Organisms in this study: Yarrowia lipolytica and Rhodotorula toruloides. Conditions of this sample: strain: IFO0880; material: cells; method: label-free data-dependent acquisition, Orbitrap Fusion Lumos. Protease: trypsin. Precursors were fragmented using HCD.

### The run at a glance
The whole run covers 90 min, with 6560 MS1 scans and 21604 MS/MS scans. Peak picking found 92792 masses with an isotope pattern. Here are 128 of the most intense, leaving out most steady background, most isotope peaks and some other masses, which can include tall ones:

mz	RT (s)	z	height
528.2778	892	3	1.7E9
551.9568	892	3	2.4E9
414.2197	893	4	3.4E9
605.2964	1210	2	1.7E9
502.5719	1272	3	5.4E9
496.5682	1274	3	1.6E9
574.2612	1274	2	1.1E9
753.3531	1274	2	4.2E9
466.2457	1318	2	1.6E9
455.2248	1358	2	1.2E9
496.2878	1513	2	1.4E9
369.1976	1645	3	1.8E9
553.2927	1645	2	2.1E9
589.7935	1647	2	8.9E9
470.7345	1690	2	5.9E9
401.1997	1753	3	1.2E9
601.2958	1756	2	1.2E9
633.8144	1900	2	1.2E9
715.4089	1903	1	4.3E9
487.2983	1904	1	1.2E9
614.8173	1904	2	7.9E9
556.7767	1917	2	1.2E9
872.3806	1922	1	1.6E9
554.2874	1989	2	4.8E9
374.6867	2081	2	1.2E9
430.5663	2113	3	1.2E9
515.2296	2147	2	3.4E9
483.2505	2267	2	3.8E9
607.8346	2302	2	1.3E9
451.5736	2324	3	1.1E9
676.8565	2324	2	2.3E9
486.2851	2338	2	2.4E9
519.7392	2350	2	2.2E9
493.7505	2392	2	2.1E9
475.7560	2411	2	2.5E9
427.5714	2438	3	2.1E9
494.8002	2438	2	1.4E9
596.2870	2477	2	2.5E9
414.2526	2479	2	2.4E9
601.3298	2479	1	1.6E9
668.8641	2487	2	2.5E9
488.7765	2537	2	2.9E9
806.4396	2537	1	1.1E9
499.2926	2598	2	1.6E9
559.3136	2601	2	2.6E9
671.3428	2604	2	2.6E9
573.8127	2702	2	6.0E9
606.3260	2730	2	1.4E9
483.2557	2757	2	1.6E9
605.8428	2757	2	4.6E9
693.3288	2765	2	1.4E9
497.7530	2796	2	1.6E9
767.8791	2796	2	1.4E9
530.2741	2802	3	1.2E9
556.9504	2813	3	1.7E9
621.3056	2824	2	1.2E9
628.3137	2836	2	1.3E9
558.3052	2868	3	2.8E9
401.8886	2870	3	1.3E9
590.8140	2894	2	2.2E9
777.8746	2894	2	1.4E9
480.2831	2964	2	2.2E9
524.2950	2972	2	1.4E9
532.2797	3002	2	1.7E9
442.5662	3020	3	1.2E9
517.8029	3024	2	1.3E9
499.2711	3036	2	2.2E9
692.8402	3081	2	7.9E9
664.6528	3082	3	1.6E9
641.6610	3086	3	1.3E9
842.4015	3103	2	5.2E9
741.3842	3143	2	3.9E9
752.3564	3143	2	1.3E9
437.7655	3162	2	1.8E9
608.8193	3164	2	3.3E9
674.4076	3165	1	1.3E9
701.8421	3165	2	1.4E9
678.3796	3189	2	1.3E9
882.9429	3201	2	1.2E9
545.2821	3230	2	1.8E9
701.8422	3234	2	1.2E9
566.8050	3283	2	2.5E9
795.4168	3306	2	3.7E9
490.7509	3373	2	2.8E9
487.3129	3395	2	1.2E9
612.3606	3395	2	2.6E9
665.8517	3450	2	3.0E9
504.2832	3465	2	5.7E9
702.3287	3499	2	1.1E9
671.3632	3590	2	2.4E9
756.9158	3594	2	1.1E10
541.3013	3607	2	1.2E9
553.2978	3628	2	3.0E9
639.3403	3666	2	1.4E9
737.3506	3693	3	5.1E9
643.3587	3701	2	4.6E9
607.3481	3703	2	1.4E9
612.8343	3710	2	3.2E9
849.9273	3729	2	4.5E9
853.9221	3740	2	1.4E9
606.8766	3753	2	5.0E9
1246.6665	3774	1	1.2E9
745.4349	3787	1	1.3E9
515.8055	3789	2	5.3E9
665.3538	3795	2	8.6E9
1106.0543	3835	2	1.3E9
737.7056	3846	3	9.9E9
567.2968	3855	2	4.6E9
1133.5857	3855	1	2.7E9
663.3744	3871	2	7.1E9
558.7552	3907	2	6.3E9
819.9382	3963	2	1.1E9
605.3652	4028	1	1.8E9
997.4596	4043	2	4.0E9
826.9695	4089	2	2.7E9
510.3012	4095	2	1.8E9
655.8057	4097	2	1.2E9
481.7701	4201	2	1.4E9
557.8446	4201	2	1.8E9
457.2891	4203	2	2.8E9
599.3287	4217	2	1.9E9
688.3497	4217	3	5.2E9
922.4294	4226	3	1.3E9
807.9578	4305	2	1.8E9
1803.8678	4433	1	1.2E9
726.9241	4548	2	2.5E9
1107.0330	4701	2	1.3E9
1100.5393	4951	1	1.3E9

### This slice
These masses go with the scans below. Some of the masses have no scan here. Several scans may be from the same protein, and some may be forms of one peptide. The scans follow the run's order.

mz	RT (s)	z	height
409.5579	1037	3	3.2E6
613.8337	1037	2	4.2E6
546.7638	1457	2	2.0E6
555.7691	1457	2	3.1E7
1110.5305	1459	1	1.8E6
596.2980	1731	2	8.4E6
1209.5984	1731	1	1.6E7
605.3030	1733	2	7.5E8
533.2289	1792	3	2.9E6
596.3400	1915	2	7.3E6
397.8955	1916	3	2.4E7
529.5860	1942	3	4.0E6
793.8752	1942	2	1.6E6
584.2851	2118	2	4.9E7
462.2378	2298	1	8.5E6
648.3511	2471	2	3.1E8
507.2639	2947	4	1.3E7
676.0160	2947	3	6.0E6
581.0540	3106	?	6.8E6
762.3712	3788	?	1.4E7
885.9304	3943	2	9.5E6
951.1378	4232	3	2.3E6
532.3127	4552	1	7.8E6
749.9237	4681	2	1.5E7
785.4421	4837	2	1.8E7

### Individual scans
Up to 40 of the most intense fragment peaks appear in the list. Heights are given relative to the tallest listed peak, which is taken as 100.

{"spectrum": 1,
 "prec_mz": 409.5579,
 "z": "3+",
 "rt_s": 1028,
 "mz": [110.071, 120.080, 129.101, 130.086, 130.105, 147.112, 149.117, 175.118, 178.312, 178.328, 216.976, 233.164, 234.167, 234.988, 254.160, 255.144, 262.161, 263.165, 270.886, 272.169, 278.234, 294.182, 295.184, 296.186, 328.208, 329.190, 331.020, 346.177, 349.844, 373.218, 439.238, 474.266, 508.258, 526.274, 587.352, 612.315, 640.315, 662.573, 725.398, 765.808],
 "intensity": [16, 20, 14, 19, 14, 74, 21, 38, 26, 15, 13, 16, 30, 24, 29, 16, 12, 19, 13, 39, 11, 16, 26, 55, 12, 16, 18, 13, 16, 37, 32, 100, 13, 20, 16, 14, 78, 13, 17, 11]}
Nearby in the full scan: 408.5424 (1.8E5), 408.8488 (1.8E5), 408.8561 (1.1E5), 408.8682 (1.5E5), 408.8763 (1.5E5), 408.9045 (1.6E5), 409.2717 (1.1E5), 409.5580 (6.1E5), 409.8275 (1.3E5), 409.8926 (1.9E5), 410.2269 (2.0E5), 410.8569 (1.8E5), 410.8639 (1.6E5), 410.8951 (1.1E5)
Sequences that fit:
1. RPGQSNLTTPR [0.99]
From: Chorismate synthase (FGENESH: predicted gene_5.249, A0A0K3CD71)
What each peak is:
ion	m/z
y4	474.266
b6	640.315
y2	272.169
y1	175.118
y3	373.218
b4	439.238
b2	254.160
b5	526.274
y5	587.352
y5^2	294.182
y2-17	255.144
a6	612.315
b5-18	508.258

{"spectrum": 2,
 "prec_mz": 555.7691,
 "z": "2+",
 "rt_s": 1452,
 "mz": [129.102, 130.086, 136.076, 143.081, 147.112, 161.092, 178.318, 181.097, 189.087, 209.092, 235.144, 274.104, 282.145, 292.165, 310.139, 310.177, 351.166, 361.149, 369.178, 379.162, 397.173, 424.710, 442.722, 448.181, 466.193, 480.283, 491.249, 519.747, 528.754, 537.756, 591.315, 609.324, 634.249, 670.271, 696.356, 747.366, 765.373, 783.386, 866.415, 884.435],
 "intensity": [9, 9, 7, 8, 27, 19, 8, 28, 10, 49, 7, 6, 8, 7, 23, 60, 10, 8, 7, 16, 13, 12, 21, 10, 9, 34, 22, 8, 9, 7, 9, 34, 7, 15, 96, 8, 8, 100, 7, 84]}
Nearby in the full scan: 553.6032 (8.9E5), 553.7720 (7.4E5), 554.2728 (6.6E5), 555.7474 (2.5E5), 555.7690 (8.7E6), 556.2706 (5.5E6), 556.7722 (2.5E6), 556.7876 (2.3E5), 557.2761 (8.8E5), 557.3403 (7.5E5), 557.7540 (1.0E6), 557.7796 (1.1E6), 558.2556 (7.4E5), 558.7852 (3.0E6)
Sequences that fit:
1. EPTSSEGIYK [0.99]
From: Eukaryotic translation initiation factor 3 subunit C (NIP1, A0A2T0AEI7)
What each peak is:
ion	m/z
y7	783.386
y6	696.356
y8	884.435
y2	310.177
b2-18	209.092
y5	609.324
y4	480.283
y1	147.112
b3-18	310.139
y9^2	491.249
y8^2	442.722
int. TS-28	161.092
b7-18	670.271
b4-18	397.173
int. TS	189.087
y5-18	591.315
y1-17	130.086
y1-18	129.102
y7-18	765.373
y2-18	292.165
immonium Y	136.076
int. SEG	274.104

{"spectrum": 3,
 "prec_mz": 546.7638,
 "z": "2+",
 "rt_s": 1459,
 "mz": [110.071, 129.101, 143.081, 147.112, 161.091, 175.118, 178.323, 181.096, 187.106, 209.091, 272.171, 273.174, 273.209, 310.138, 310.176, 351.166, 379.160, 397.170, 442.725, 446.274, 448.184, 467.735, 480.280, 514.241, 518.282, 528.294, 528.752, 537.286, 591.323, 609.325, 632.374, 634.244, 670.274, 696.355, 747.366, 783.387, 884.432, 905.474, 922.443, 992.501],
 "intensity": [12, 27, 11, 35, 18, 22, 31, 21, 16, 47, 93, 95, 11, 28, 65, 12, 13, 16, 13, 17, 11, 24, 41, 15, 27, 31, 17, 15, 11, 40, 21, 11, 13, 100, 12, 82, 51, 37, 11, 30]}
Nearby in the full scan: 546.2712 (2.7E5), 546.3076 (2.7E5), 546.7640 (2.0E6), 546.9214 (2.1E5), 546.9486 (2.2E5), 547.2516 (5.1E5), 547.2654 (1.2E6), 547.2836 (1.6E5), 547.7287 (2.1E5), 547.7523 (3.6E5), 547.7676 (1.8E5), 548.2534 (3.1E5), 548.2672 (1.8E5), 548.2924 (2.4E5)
Relative to scan 2, the neutral mass is about 18.01 Da lighter. The peaks in common include that scan's y1, y2, y4, y5, y6, y7, y8 and y8^2.
Sequences that fit:
1. [-18.0106]-EPTSSEGIYK [0.75]
From: Eukaryotic translation initiation factor 3 subunit C (NIP1, A0A2T0AEI7), if the peptide is right
What each peak is:
ion	m/z
y6	696.355
y7	783.387
y2	310.176
y8	884.432
b2	209.091
y4	480.280
y5	609.325
y1	147.112
b3	310.138
y1-18	129.101
a2	181.096
b4	397.170
b4-18	379.160
b7	670.274
y8^2	442.725

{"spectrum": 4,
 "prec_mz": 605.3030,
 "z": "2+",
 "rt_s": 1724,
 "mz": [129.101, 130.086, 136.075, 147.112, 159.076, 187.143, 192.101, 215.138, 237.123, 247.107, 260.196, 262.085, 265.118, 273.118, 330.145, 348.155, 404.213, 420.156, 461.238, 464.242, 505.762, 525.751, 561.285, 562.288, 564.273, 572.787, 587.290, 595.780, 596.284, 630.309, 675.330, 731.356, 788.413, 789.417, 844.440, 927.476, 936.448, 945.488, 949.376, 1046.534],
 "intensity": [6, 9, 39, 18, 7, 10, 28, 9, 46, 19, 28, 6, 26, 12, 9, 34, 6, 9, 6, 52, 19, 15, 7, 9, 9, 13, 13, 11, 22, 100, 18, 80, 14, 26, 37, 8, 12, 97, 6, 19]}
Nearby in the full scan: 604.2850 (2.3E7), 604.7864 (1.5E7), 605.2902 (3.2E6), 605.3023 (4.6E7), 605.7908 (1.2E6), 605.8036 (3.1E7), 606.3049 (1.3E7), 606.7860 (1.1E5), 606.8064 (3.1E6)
Sequences that fit:
1. YTTLTPEQEK [0.99]
From: Eukaryotic translation initiation factor 3 subunit C (NIP1, A0A2T0AEI7)
What each peak is:
ion	m/z
y5	630.309
y8	945.488
y6	731.356
y8-18^2	464.242
a2	237.123
immonium Y	136.075
y7	844.440
b3-18	348.155
b2	265.118
b2-18	247.107
y9	1046.534
y1	147.112
int. TL-28	187.143
b5-18	562.288
y1-17	130.086
int. TL	215.138
y8-18	927.476
y1-18	129.101
b4-18	461.238
y3	404.213
Apparently also in the isolation window: TGNM[+15.9949]LNDADIK, 2+, precursor 604.28. Ions: b2 159.076, y2 260.196, b3 273.118, b4 420.156, y5 561.285, y6 675.330, y7 788.413

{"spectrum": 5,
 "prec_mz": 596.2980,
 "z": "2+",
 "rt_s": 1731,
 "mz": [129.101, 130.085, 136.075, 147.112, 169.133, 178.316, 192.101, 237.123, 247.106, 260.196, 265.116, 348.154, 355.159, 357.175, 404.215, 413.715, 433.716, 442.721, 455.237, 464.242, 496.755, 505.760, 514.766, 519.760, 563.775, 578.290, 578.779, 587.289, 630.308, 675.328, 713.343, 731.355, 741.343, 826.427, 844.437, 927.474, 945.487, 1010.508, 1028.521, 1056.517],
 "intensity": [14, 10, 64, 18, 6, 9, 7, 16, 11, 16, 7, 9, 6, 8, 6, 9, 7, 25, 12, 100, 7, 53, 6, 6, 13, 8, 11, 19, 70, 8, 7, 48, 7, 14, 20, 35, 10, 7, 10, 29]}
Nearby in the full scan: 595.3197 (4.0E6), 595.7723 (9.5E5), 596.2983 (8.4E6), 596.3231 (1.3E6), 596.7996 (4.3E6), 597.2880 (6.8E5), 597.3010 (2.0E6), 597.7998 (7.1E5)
Relative to scan 4, this peptide measures about 18.01 Da lighter. Shared peaks include scan 4's b2, y1, y3, y5, y6 and y7. Shifted by that mass: that scan's y8 to 927.474, y9 to 1028.521.
Sequences that fit:
1. YTT[-18.0106]LTPEQEK [0.75]
2. YTTLT[-18.0106]PEQEK [0.05]
From: Eukaryotic translation initiation factor 3 subunit C (NIP1, A0A2T0AEI7)
What each peak is for the first candidate:
ion	m/z
y8^2	464.242
y5	630.308
immonium Y	136.075
y9-18^2	505.760
y6	731.355
y8	927.474
y7	844.437
p-18^2	587.289
y1	147.112
a2	237.123
y7-18	826.427
y1-18	129.101
y8-18^2	455.237
b2-18	247.106
y1-17	130.085
y9	1028.521
b3	348.154
y7-18^2	413.715
y6-18^2	357.175
y6-18	713.343
y9-18	1010.508
b2	265.116
y9^2	514.766
y3	404.215
int. PEQ	355.159

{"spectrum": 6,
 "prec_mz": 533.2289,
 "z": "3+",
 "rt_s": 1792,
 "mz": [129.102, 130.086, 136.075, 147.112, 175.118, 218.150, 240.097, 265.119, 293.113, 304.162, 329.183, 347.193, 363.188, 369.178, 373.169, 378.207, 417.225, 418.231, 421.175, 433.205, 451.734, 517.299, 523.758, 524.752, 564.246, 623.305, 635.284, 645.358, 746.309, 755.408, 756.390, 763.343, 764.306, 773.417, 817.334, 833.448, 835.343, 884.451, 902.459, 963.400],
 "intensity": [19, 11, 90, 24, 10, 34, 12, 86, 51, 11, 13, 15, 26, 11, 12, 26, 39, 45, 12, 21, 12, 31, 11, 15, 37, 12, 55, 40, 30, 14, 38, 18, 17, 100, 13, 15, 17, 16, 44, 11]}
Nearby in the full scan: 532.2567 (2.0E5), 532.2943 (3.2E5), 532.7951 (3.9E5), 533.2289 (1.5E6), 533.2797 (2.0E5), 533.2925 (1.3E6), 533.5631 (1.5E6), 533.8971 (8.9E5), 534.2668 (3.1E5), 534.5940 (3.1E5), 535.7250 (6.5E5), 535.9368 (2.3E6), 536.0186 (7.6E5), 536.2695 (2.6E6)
Sequences that fit:
1. C[+125.0477]PHAETAQAMEER [0.99]
From: Chorismate synthase (FGENESH: predicted gene_5.249, A0A0K3CD71)
What each peak is:
ion	m/z
y5	635.284
y4	564.246
y6-17	746.309
y3	433.205
y6	763.343
b6	764.306
b7	835.343
b7-18	817.334
y6-18^2	373.169
y2	304.162
b8	963.400
y1	175.118

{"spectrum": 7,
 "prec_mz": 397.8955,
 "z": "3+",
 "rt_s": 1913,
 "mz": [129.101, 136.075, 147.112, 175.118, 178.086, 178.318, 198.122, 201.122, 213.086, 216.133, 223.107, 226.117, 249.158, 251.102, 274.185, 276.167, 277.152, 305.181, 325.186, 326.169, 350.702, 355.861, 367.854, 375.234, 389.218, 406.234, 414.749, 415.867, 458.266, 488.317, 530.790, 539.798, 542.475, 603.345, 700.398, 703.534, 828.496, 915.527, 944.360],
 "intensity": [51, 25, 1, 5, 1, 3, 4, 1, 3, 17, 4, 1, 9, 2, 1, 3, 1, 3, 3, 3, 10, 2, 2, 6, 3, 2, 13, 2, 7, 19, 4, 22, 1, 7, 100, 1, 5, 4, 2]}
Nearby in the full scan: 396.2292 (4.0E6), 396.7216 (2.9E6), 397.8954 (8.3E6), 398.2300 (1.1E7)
Sequences that fit:
1. IYSKPDLVTR [0.99]
From: Eukaryotic translation initiation factor 3 subunit C (NIP1, A0A2T0AEI7)
What each peak is:
ion	m/z
y6	700.398
immonium Y	136.075
y9^2	539.798
y4	488.317
int. SK	216.133
y7^2	414.749
y6^2	350.702
a2	249.158
y8^2	458.266
y5	603.345
y3	375.234
y1	175.118
y7	828.496
int. YS-28	223.107
y8	915.527
y9-18^2	530.790
int. SK-18	198.122
y2	276.167
int. PDL	326.169
int. PD	213.086
int. YS	251.102
y7-17^2	406.234
int. VT	201.122
b2	277.152

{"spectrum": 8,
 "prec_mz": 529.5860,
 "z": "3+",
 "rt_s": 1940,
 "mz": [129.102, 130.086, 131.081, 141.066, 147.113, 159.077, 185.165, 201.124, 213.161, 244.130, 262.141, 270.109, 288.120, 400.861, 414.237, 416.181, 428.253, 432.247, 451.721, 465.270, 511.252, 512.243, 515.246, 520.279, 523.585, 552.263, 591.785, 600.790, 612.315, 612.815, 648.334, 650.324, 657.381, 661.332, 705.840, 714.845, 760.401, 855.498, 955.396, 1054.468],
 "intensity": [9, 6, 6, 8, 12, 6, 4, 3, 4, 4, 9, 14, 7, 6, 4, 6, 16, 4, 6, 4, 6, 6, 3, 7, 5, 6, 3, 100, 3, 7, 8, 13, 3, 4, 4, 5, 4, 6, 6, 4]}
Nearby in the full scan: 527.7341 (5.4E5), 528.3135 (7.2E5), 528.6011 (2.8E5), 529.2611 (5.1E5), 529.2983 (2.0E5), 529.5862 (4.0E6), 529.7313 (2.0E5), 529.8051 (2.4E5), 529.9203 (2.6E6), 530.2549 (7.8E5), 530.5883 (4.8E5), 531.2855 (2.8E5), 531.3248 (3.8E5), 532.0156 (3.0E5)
Sequences that fit:
1. GTEVPGSEHNDAFVK [0.90]
From: Chorismate synthase (FGENESH: predicted gene_5.249, A0A0K3CD71)
What each peak is:
ion	m/z
y11^2	600.790
b3-18	270.109
y12^2	650.324
y1	147.113
y1-18	129.102
b2-18	141.066
b3	288.120
a2	131.081
b2	159.077
y10^2	552.263
y1-17	130.086
p-18^3	523.585
y13^2	714.845
y13-18^2	705.840
y11-18^2	591.785

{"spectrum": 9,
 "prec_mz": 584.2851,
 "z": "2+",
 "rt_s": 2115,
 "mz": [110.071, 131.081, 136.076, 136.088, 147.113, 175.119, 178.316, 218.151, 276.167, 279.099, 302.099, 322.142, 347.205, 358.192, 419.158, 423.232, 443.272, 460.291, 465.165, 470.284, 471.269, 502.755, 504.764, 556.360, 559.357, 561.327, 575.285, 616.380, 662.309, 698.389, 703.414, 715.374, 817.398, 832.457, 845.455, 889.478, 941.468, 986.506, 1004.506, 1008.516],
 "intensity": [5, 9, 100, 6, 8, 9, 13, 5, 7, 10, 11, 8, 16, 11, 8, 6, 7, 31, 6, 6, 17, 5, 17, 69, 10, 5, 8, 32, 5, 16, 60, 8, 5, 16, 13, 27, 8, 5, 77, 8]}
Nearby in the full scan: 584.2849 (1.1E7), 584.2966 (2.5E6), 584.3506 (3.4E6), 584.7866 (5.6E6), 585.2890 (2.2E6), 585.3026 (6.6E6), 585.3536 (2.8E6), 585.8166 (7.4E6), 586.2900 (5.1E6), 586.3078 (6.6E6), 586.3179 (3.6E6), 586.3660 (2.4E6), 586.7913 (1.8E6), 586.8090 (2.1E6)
Sequences that fit:
1. YDGESGVLATR [0.99]
From: Chorismate synthase (FGENESH: predicted gene_5.249, A0A0K3CD71)
What each peak is:
ion	m/z
immonium Y	136.076
y10	1004.506
y7	703.414
y6	616.380
y4	460.291
y9	889.478
y8	832.457
y3	347.205
int. DGE	302.099
b2	279.099
y5	559.357
y1	175.119
p-18^2	575.285
y2	276.167
b4	465.165
y10^2	502.755

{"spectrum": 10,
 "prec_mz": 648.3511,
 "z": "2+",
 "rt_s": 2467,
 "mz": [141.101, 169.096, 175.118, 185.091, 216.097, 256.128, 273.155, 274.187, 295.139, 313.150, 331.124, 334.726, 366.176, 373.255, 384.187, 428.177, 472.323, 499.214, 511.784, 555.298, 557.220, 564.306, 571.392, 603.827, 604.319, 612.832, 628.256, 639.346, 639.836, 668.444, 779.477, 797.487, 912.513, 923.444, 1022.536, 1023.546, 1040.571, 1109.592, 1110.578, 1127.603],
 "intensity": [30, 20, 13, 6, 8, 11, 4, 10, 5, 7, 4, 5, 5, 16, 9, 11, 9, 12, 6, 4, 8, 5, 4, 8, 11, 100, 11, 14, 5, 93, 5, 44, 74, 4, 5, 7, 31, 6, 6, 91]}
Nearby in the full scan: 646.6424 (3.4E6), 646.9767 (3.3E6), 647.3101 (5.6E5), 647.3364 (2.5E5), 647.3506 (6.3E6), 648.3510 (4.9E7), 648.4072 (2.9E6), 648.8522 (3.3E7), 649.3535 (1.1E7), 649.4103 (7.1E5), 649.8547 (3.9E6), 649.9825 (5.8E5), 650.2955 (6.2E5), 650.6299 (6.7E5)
Sequences that fit:
1. APSQDEPVVVVR [0.99]
From: Eukaryotic translation initiation factor 3 subunit C (NIP1, A0A2T0AEI7)
What each peak is:
ion	m/z
y11^2	612.832
y6	668.444
y10	1127.603
y8	912.513
y7	797.487
y9	1040.571
a2	141.101
b2	169.096
y3	373.255
p-18^2	639.346
y1	175.118
b5	499.214
b6	628.256
y11-17^2	604.319
b3	256.128
int. PSQD	428.177
y2	274.187
y4	472.323
b4	384.187
int. PSQDE	557.220
int. SQ	216.097
y11-18^2	603.827
int. PSQ	313.150
y9-17	1023.546
y9-18^2	511.784
y10-17	1110.578
int. PS	185.091
y10-18	1109.592
p-17^2	639.836
b4-18	366.176
y7-18	779.477
int. PSQ-18	295.139
y6^2	334.726
y10^2	564.306
y10-18^2	555.298
y5	571.392
int. SQD	331.124
b9	923.444

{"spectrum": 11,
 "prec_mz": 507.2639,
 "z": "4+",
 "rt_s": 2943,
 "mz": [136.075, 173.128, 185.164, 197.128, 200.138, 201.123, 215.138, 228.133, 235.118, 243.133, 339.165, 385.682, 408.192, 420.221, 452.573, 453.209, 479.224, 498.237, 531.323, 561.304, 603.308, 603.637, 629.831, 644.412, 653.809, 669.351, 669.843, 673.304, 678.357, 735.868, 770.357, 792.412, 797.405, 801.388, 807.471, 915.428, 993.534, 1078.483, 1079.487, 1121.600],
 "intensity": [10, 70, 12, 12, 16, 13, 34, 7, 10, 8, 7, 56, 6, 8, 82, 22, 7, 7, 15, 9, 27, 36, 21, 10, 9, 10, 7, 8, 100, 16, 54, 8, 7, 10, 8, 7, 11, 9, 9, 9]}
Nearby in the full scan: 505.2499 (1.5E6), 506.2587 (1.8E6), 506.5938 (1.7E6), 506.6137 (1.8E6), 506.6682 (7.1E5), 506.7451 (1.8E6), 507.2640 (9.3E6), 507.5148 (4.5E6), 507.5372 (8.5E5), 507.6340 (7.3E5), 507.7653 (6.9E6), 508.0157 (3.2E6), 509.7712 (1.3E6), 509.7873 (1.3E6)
Sequences that fit:
1. SLQNLDPHQGEYIDRLK [0.99]
From: Eukaryotic translation initiation factor 3 subunit C (NIP1, A0A2T0AEI7)
What each peak is:
ion	m/z
y11^2	678.357
y11^3	452.573
a2	173.128
y10^2	629.831
y12^2	735.868
y3-17^2	200.138
y4	531.323
b2	201.123
y8	993.534
immonium Y	136.075
y11-18^2	669.351
int. PH	235.118
y5	644.412
y9	1121.600
y9^2	561.304
y6	807.471
y13^2	792.412
y10^3	420.221
y11-17^2	669.843
int. NL	228.133

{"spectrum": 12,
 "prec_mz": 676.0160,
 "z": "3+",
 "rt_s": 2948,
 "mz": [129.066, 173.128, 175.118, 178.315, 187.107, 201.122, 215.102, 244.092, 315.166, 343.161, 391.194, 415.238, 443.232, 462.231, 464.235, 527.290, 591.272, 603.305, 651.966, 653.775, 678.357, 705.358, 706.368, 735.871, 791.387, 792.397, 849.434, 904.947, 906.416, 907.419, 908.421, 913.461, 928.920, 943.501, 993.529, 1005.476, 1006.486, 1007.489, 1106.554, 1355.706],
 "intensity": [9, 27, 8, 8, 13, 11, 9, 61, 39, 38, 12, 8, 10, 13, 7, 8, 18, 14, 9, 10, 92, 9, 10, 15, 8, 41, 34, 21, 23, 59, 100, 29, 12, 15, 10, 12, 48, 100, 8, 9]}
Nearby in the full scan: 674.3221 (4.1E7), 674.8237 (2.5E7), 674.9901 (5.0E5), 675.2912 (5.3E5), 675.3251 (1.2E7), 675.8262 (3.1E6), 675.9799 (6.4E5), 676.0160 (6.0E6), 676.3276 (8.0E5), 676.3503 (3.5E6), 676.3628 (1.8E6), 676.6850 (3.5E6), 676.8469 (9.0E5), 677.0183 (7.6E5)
The same neutral mass as scan 11, in a different charge state and at about the same time. The peaks in common include scan 11's b2, y8, y11^2 and y12^2.
Sequences that fit:
1. SLQNLDPHQGEYIDRLK [0.90]
From: Eukaryotic translation initiation factor 3 subunit C (NIP1, A0A2T0AEI7)
What each peak is:
ion	m/z
y11^2	678.357
int. NLD	343.161
y14^2	849.434
y15^2	913.461
a2	173.128
y15-17^2	904.947
y12^2	735.871
b2	201.122
y8	993.529
y11	1355.706

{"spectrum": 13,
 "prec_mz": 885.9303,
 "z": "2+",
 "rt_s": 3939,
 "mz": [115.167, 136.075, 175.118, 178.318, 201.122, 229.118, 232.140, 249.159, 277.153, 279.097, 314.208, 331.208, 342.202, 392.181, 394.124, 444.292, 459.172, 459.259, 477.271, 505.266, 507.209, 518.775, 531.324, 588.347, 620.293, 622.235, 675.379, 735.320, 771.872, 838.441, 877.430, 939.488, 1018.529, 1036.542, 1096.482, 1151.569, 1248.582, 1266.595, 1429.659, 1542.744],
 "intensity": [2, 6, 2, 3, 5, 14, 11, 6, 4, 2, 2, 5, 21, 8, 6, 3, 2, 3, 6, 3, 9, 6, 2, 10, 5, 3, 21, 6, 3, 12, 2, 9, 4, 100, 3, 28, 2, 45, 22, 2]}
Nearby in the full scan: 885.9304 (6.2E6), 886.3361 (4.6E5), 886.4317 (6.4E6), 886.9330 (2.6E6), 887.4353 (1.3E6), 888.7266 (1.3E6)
Sequences that fit:
1. LDLYDDPTYSGSLVGR [0.99]
From: SRR1-like domain-containing protein (FGENESH: predicted gene_7.64, A0A0K3CFV1)
What each peak is:
ion	m/z
y10	1036.542
y12	1266.595
y11	1151.569
y13	1429.659
y7	675.379
b3	342.202
b2	229.118
y8	838.441
y2	232.140
y6	588.347
int. DLYD	507.209
y9	939.488
int. DLY	392.181
immonium Y	136.075
int. LY-28	249.159
y10^2	518.775
b6	735.320
a4	477.271
int. YDD	394.124
y3	331.208
b5	620.293
a2	201.122
int. LY	277.153
y10-18	1018.529
y14^2	771.872
b4	505.266
b9	1096.482
y4	444.292
int. YD	279.097
y12-18	1248.582
a3	314.208
y14	1542.744
y1	175.118
y5	531.324

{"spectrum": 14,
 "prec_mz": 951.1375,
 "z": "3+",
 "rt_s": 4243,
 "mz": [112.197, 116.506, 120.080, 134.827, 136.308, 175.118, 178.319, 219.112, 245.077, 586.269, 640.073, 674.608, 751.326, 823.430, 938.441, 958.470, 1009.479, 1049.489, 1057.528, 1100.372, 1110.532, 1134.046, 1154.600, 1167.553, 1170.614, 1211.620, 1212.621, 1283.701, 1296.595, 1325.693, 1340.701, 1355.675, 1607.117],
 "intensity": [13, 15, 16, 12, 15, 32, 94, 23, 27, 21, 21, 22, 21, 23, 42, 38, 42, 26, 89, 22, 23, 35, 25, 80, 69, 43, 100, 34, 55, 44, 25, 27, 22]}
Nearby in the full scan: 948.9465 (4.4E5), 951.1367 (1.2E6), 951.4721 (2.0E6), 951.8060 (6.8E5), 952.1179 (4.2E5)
Sequences that fit:
1. TLYSHGAEVVILGSQEGTADAAEEYIK [0.90]
From: RHTO0S11e02806g1_1 (RHTO0S_11e02806g, A0A061B6U2)
What each peak is:
ion	m/z
b10	1057.528
y11	1167.553
b11	1170.614
y12	1296.595
y9	1009.479
y8	938.441
b9	958.470
b12	1283.701
b13	1340.701
y10	1110.532
y7	823.430

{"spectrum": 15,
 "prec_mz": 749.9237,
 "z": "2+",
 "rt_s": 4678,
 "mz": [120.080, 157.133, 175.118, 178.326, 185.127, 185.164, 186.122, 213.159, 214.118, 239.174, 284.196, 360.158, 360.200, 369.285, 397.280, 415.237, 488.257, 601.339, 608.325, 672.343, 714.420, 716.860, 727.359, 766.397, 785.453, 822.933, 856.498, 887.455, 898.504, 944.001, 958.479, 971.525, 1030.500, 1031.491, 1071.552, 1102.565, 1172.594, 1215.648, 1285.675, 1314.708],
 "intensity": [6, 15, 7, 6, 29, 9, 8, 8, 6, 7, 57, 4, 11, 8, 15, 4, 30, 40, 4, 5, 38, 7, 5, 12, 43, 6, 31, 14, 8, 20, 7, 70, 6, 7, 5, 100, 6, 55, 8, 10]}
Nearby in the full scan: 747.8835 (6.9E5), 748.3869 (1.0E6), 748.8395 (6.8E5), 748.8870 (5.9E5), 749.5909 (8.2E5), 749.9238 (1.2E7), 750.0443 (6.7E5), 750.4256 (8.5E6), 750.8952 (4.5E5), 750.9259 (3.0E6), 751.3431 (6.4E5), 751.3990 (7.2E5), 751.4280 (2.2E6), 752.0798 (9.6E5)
Sequences that fit:
1. ALVIMDAALIQNAR [0.99]
From: Chorismate synthase (FGENESH: predicted gene_5.249, A0A0K3CD71)
What each peak is:
ion	m/z
y10	1102.565
y9	971.525
b3	284.196
y11	1215.648
y7	785.453
y5	601.339
y6	714.420
y8	856.498
y4	488.257
b2	185.127
b4	397.280
a2	157.133
y3	360.200
y12	1314.708
int. LV-28	185.164
int. LV	213.159
a4	369.285
b9	898.504
y1	175.118
int. IMD	360.158
y11^2	608.325

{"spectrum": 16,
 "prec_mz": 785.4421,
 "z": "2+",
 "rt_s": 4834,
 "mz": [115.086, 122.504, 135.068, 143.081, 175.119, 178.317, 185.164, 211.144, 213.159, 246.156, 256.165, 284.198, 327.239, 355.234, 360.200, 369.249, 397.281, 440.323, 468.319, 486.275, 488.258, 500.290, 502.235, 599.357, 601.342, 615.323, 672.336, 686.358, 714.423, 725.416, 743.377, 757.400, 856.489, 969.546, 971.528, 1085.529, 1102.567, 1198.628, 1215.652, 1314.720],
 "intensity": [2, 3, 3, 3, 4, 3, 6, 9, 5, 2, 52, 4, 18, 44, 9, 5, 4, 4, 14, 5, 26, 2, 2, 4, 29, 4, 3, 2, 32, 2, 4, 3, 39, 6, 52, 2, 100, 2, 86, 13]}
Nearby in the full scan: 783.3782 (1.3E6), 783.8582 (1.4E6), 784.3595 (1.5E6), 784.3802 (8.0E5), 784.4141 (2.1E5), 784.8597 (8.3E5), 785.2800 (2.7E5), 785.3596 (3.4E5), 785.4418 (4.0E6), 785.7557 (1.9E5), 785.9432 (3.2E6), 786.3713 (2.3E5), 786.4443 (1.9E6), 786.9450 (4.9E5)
Relative to scan 15, this peptide measures about 71.04 Da heavier. Recurring here: that scan's y3, y4, y5, y6, y9, y10, y11 and y12. Shifted by that mass: scan 15's b2 to 256.165 (b3 here), b3 to 355.234 (b4 here), b4 to 468.319 (b5 here), b9 to 969.546 (b10 here).
Sequences that fit:
1. AALVIMDAALIQNAR [0.99]
From: Chorismate synthase (FGENESH: predicted gene_5.249, A0A0K3CD71)
What each peak is:
ion	m/z
y10	1102.567
y11	1215.652
y9	971.528
b3	256.165
b4	355.234
y6	714.423
y5	601.342
y4	488.258
a4	327.239
b5	468.319
y12	1314.720
y3	360.200
int. LV-28	185.164
b10	969.546
int. LV	213.159
int. AALI	369.249
y1	175.119
int. ALV	284.198
b6	599.357
a5	440.323
int. ALVI	397.281
b2	143.081
y2	246.156
a2	115.086
y11-17	1198.628

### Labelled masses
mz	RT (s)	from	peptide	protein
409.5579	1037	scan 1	RPGQSNLTTPR	Chorismate synthase (A0A0K3CD71)
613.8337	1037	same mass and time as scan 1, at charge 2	RPGQSNLTTPR	Chorismate synthase (A0A0K3CD71)
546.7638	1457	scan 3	[-18.0106]-EPTSSEGIYK (uncertain)	NIP1, if the peptide is right
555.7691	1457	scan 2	EPTSSEGIYK	NIP1
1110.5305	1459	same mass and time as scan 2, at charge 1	EPTSSEGIYK	NIP1
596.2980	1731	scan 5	YTT[-18.0106]LTPEQEK (site uncertain)	NIP1
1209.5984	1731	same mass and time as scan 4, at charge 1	YTTLTPEQEK	NIP1
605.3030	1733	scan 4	YTTLTPEQEK	NIP1
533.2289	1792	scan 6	C[+125.0477]PHAETAQAMEER	Chorismate synthase (A0A0K3CD71)
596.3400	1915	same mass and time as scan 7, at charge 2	IYSKPDLVTR	NIP1
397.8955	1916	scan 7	IYSKPDLVTR	NIP1
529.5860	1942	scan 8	GTEVPGSEHNDAFVK	Chorismate synthase (A0A0K3CD71)
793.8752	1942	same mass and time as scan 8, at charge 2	GTEVPGSEHNDAFVK	Chorismate synthase (A0A0K3CD71)
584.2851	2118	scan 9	YDGESGVLATR	Chorismate synthase (A0A0K3CD71)
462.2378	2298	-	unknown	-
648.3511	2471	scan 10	APSQDEPVVVVR	NIP1
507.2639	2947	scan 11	SLQNLDPHQGEYIDRLK	NIP1
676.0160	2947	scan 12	SLQNLDPHQGEYIDRLK	NIP1
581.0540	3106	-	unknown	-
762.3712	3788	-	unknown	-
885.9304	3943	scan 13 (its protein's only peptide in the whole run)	LDLYDDPTYSGSLVGR	SRR1-like domain-containing protein (A0A0K3CFV1) (rests on one peptide)
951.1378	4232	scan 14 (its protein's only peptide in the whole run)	TLYSHGAEVVILGSQEGTADAAEEYIK	RHTO0S11e02806g1_1 (A0A061B6U2) (rests on one peptide)
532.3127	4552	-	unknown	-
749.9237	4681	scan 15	ALVIMDAALIQNAR	Chorismate synthase (A0A0K3CD71)
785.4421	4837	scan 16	AALVIMDAALIQNAR	Chorismate synthase (A0A0K3CD71)

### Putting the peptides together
- Scans 1, 6, 8, 9, 15 and 16: 6 peptides of Chorismate synthase (FGENESH: predicted gene_5.249, A0A0K3CD71). These scans cover residues 47-57, 196-208, 267-281, 328-338 and 357-371 of its 410 residues.
- Scans 2, 4, 5, 7, 10, 11 and 12: 5 peptides of Eukaryotic translation initiation factor 3 subunit C (NIP1, A0A2T0AEI7). These scans cover residues 203-212, 311-322, 339-355, 391-400 and 540-549 of its 834 residues. Scan 3 may belong here too.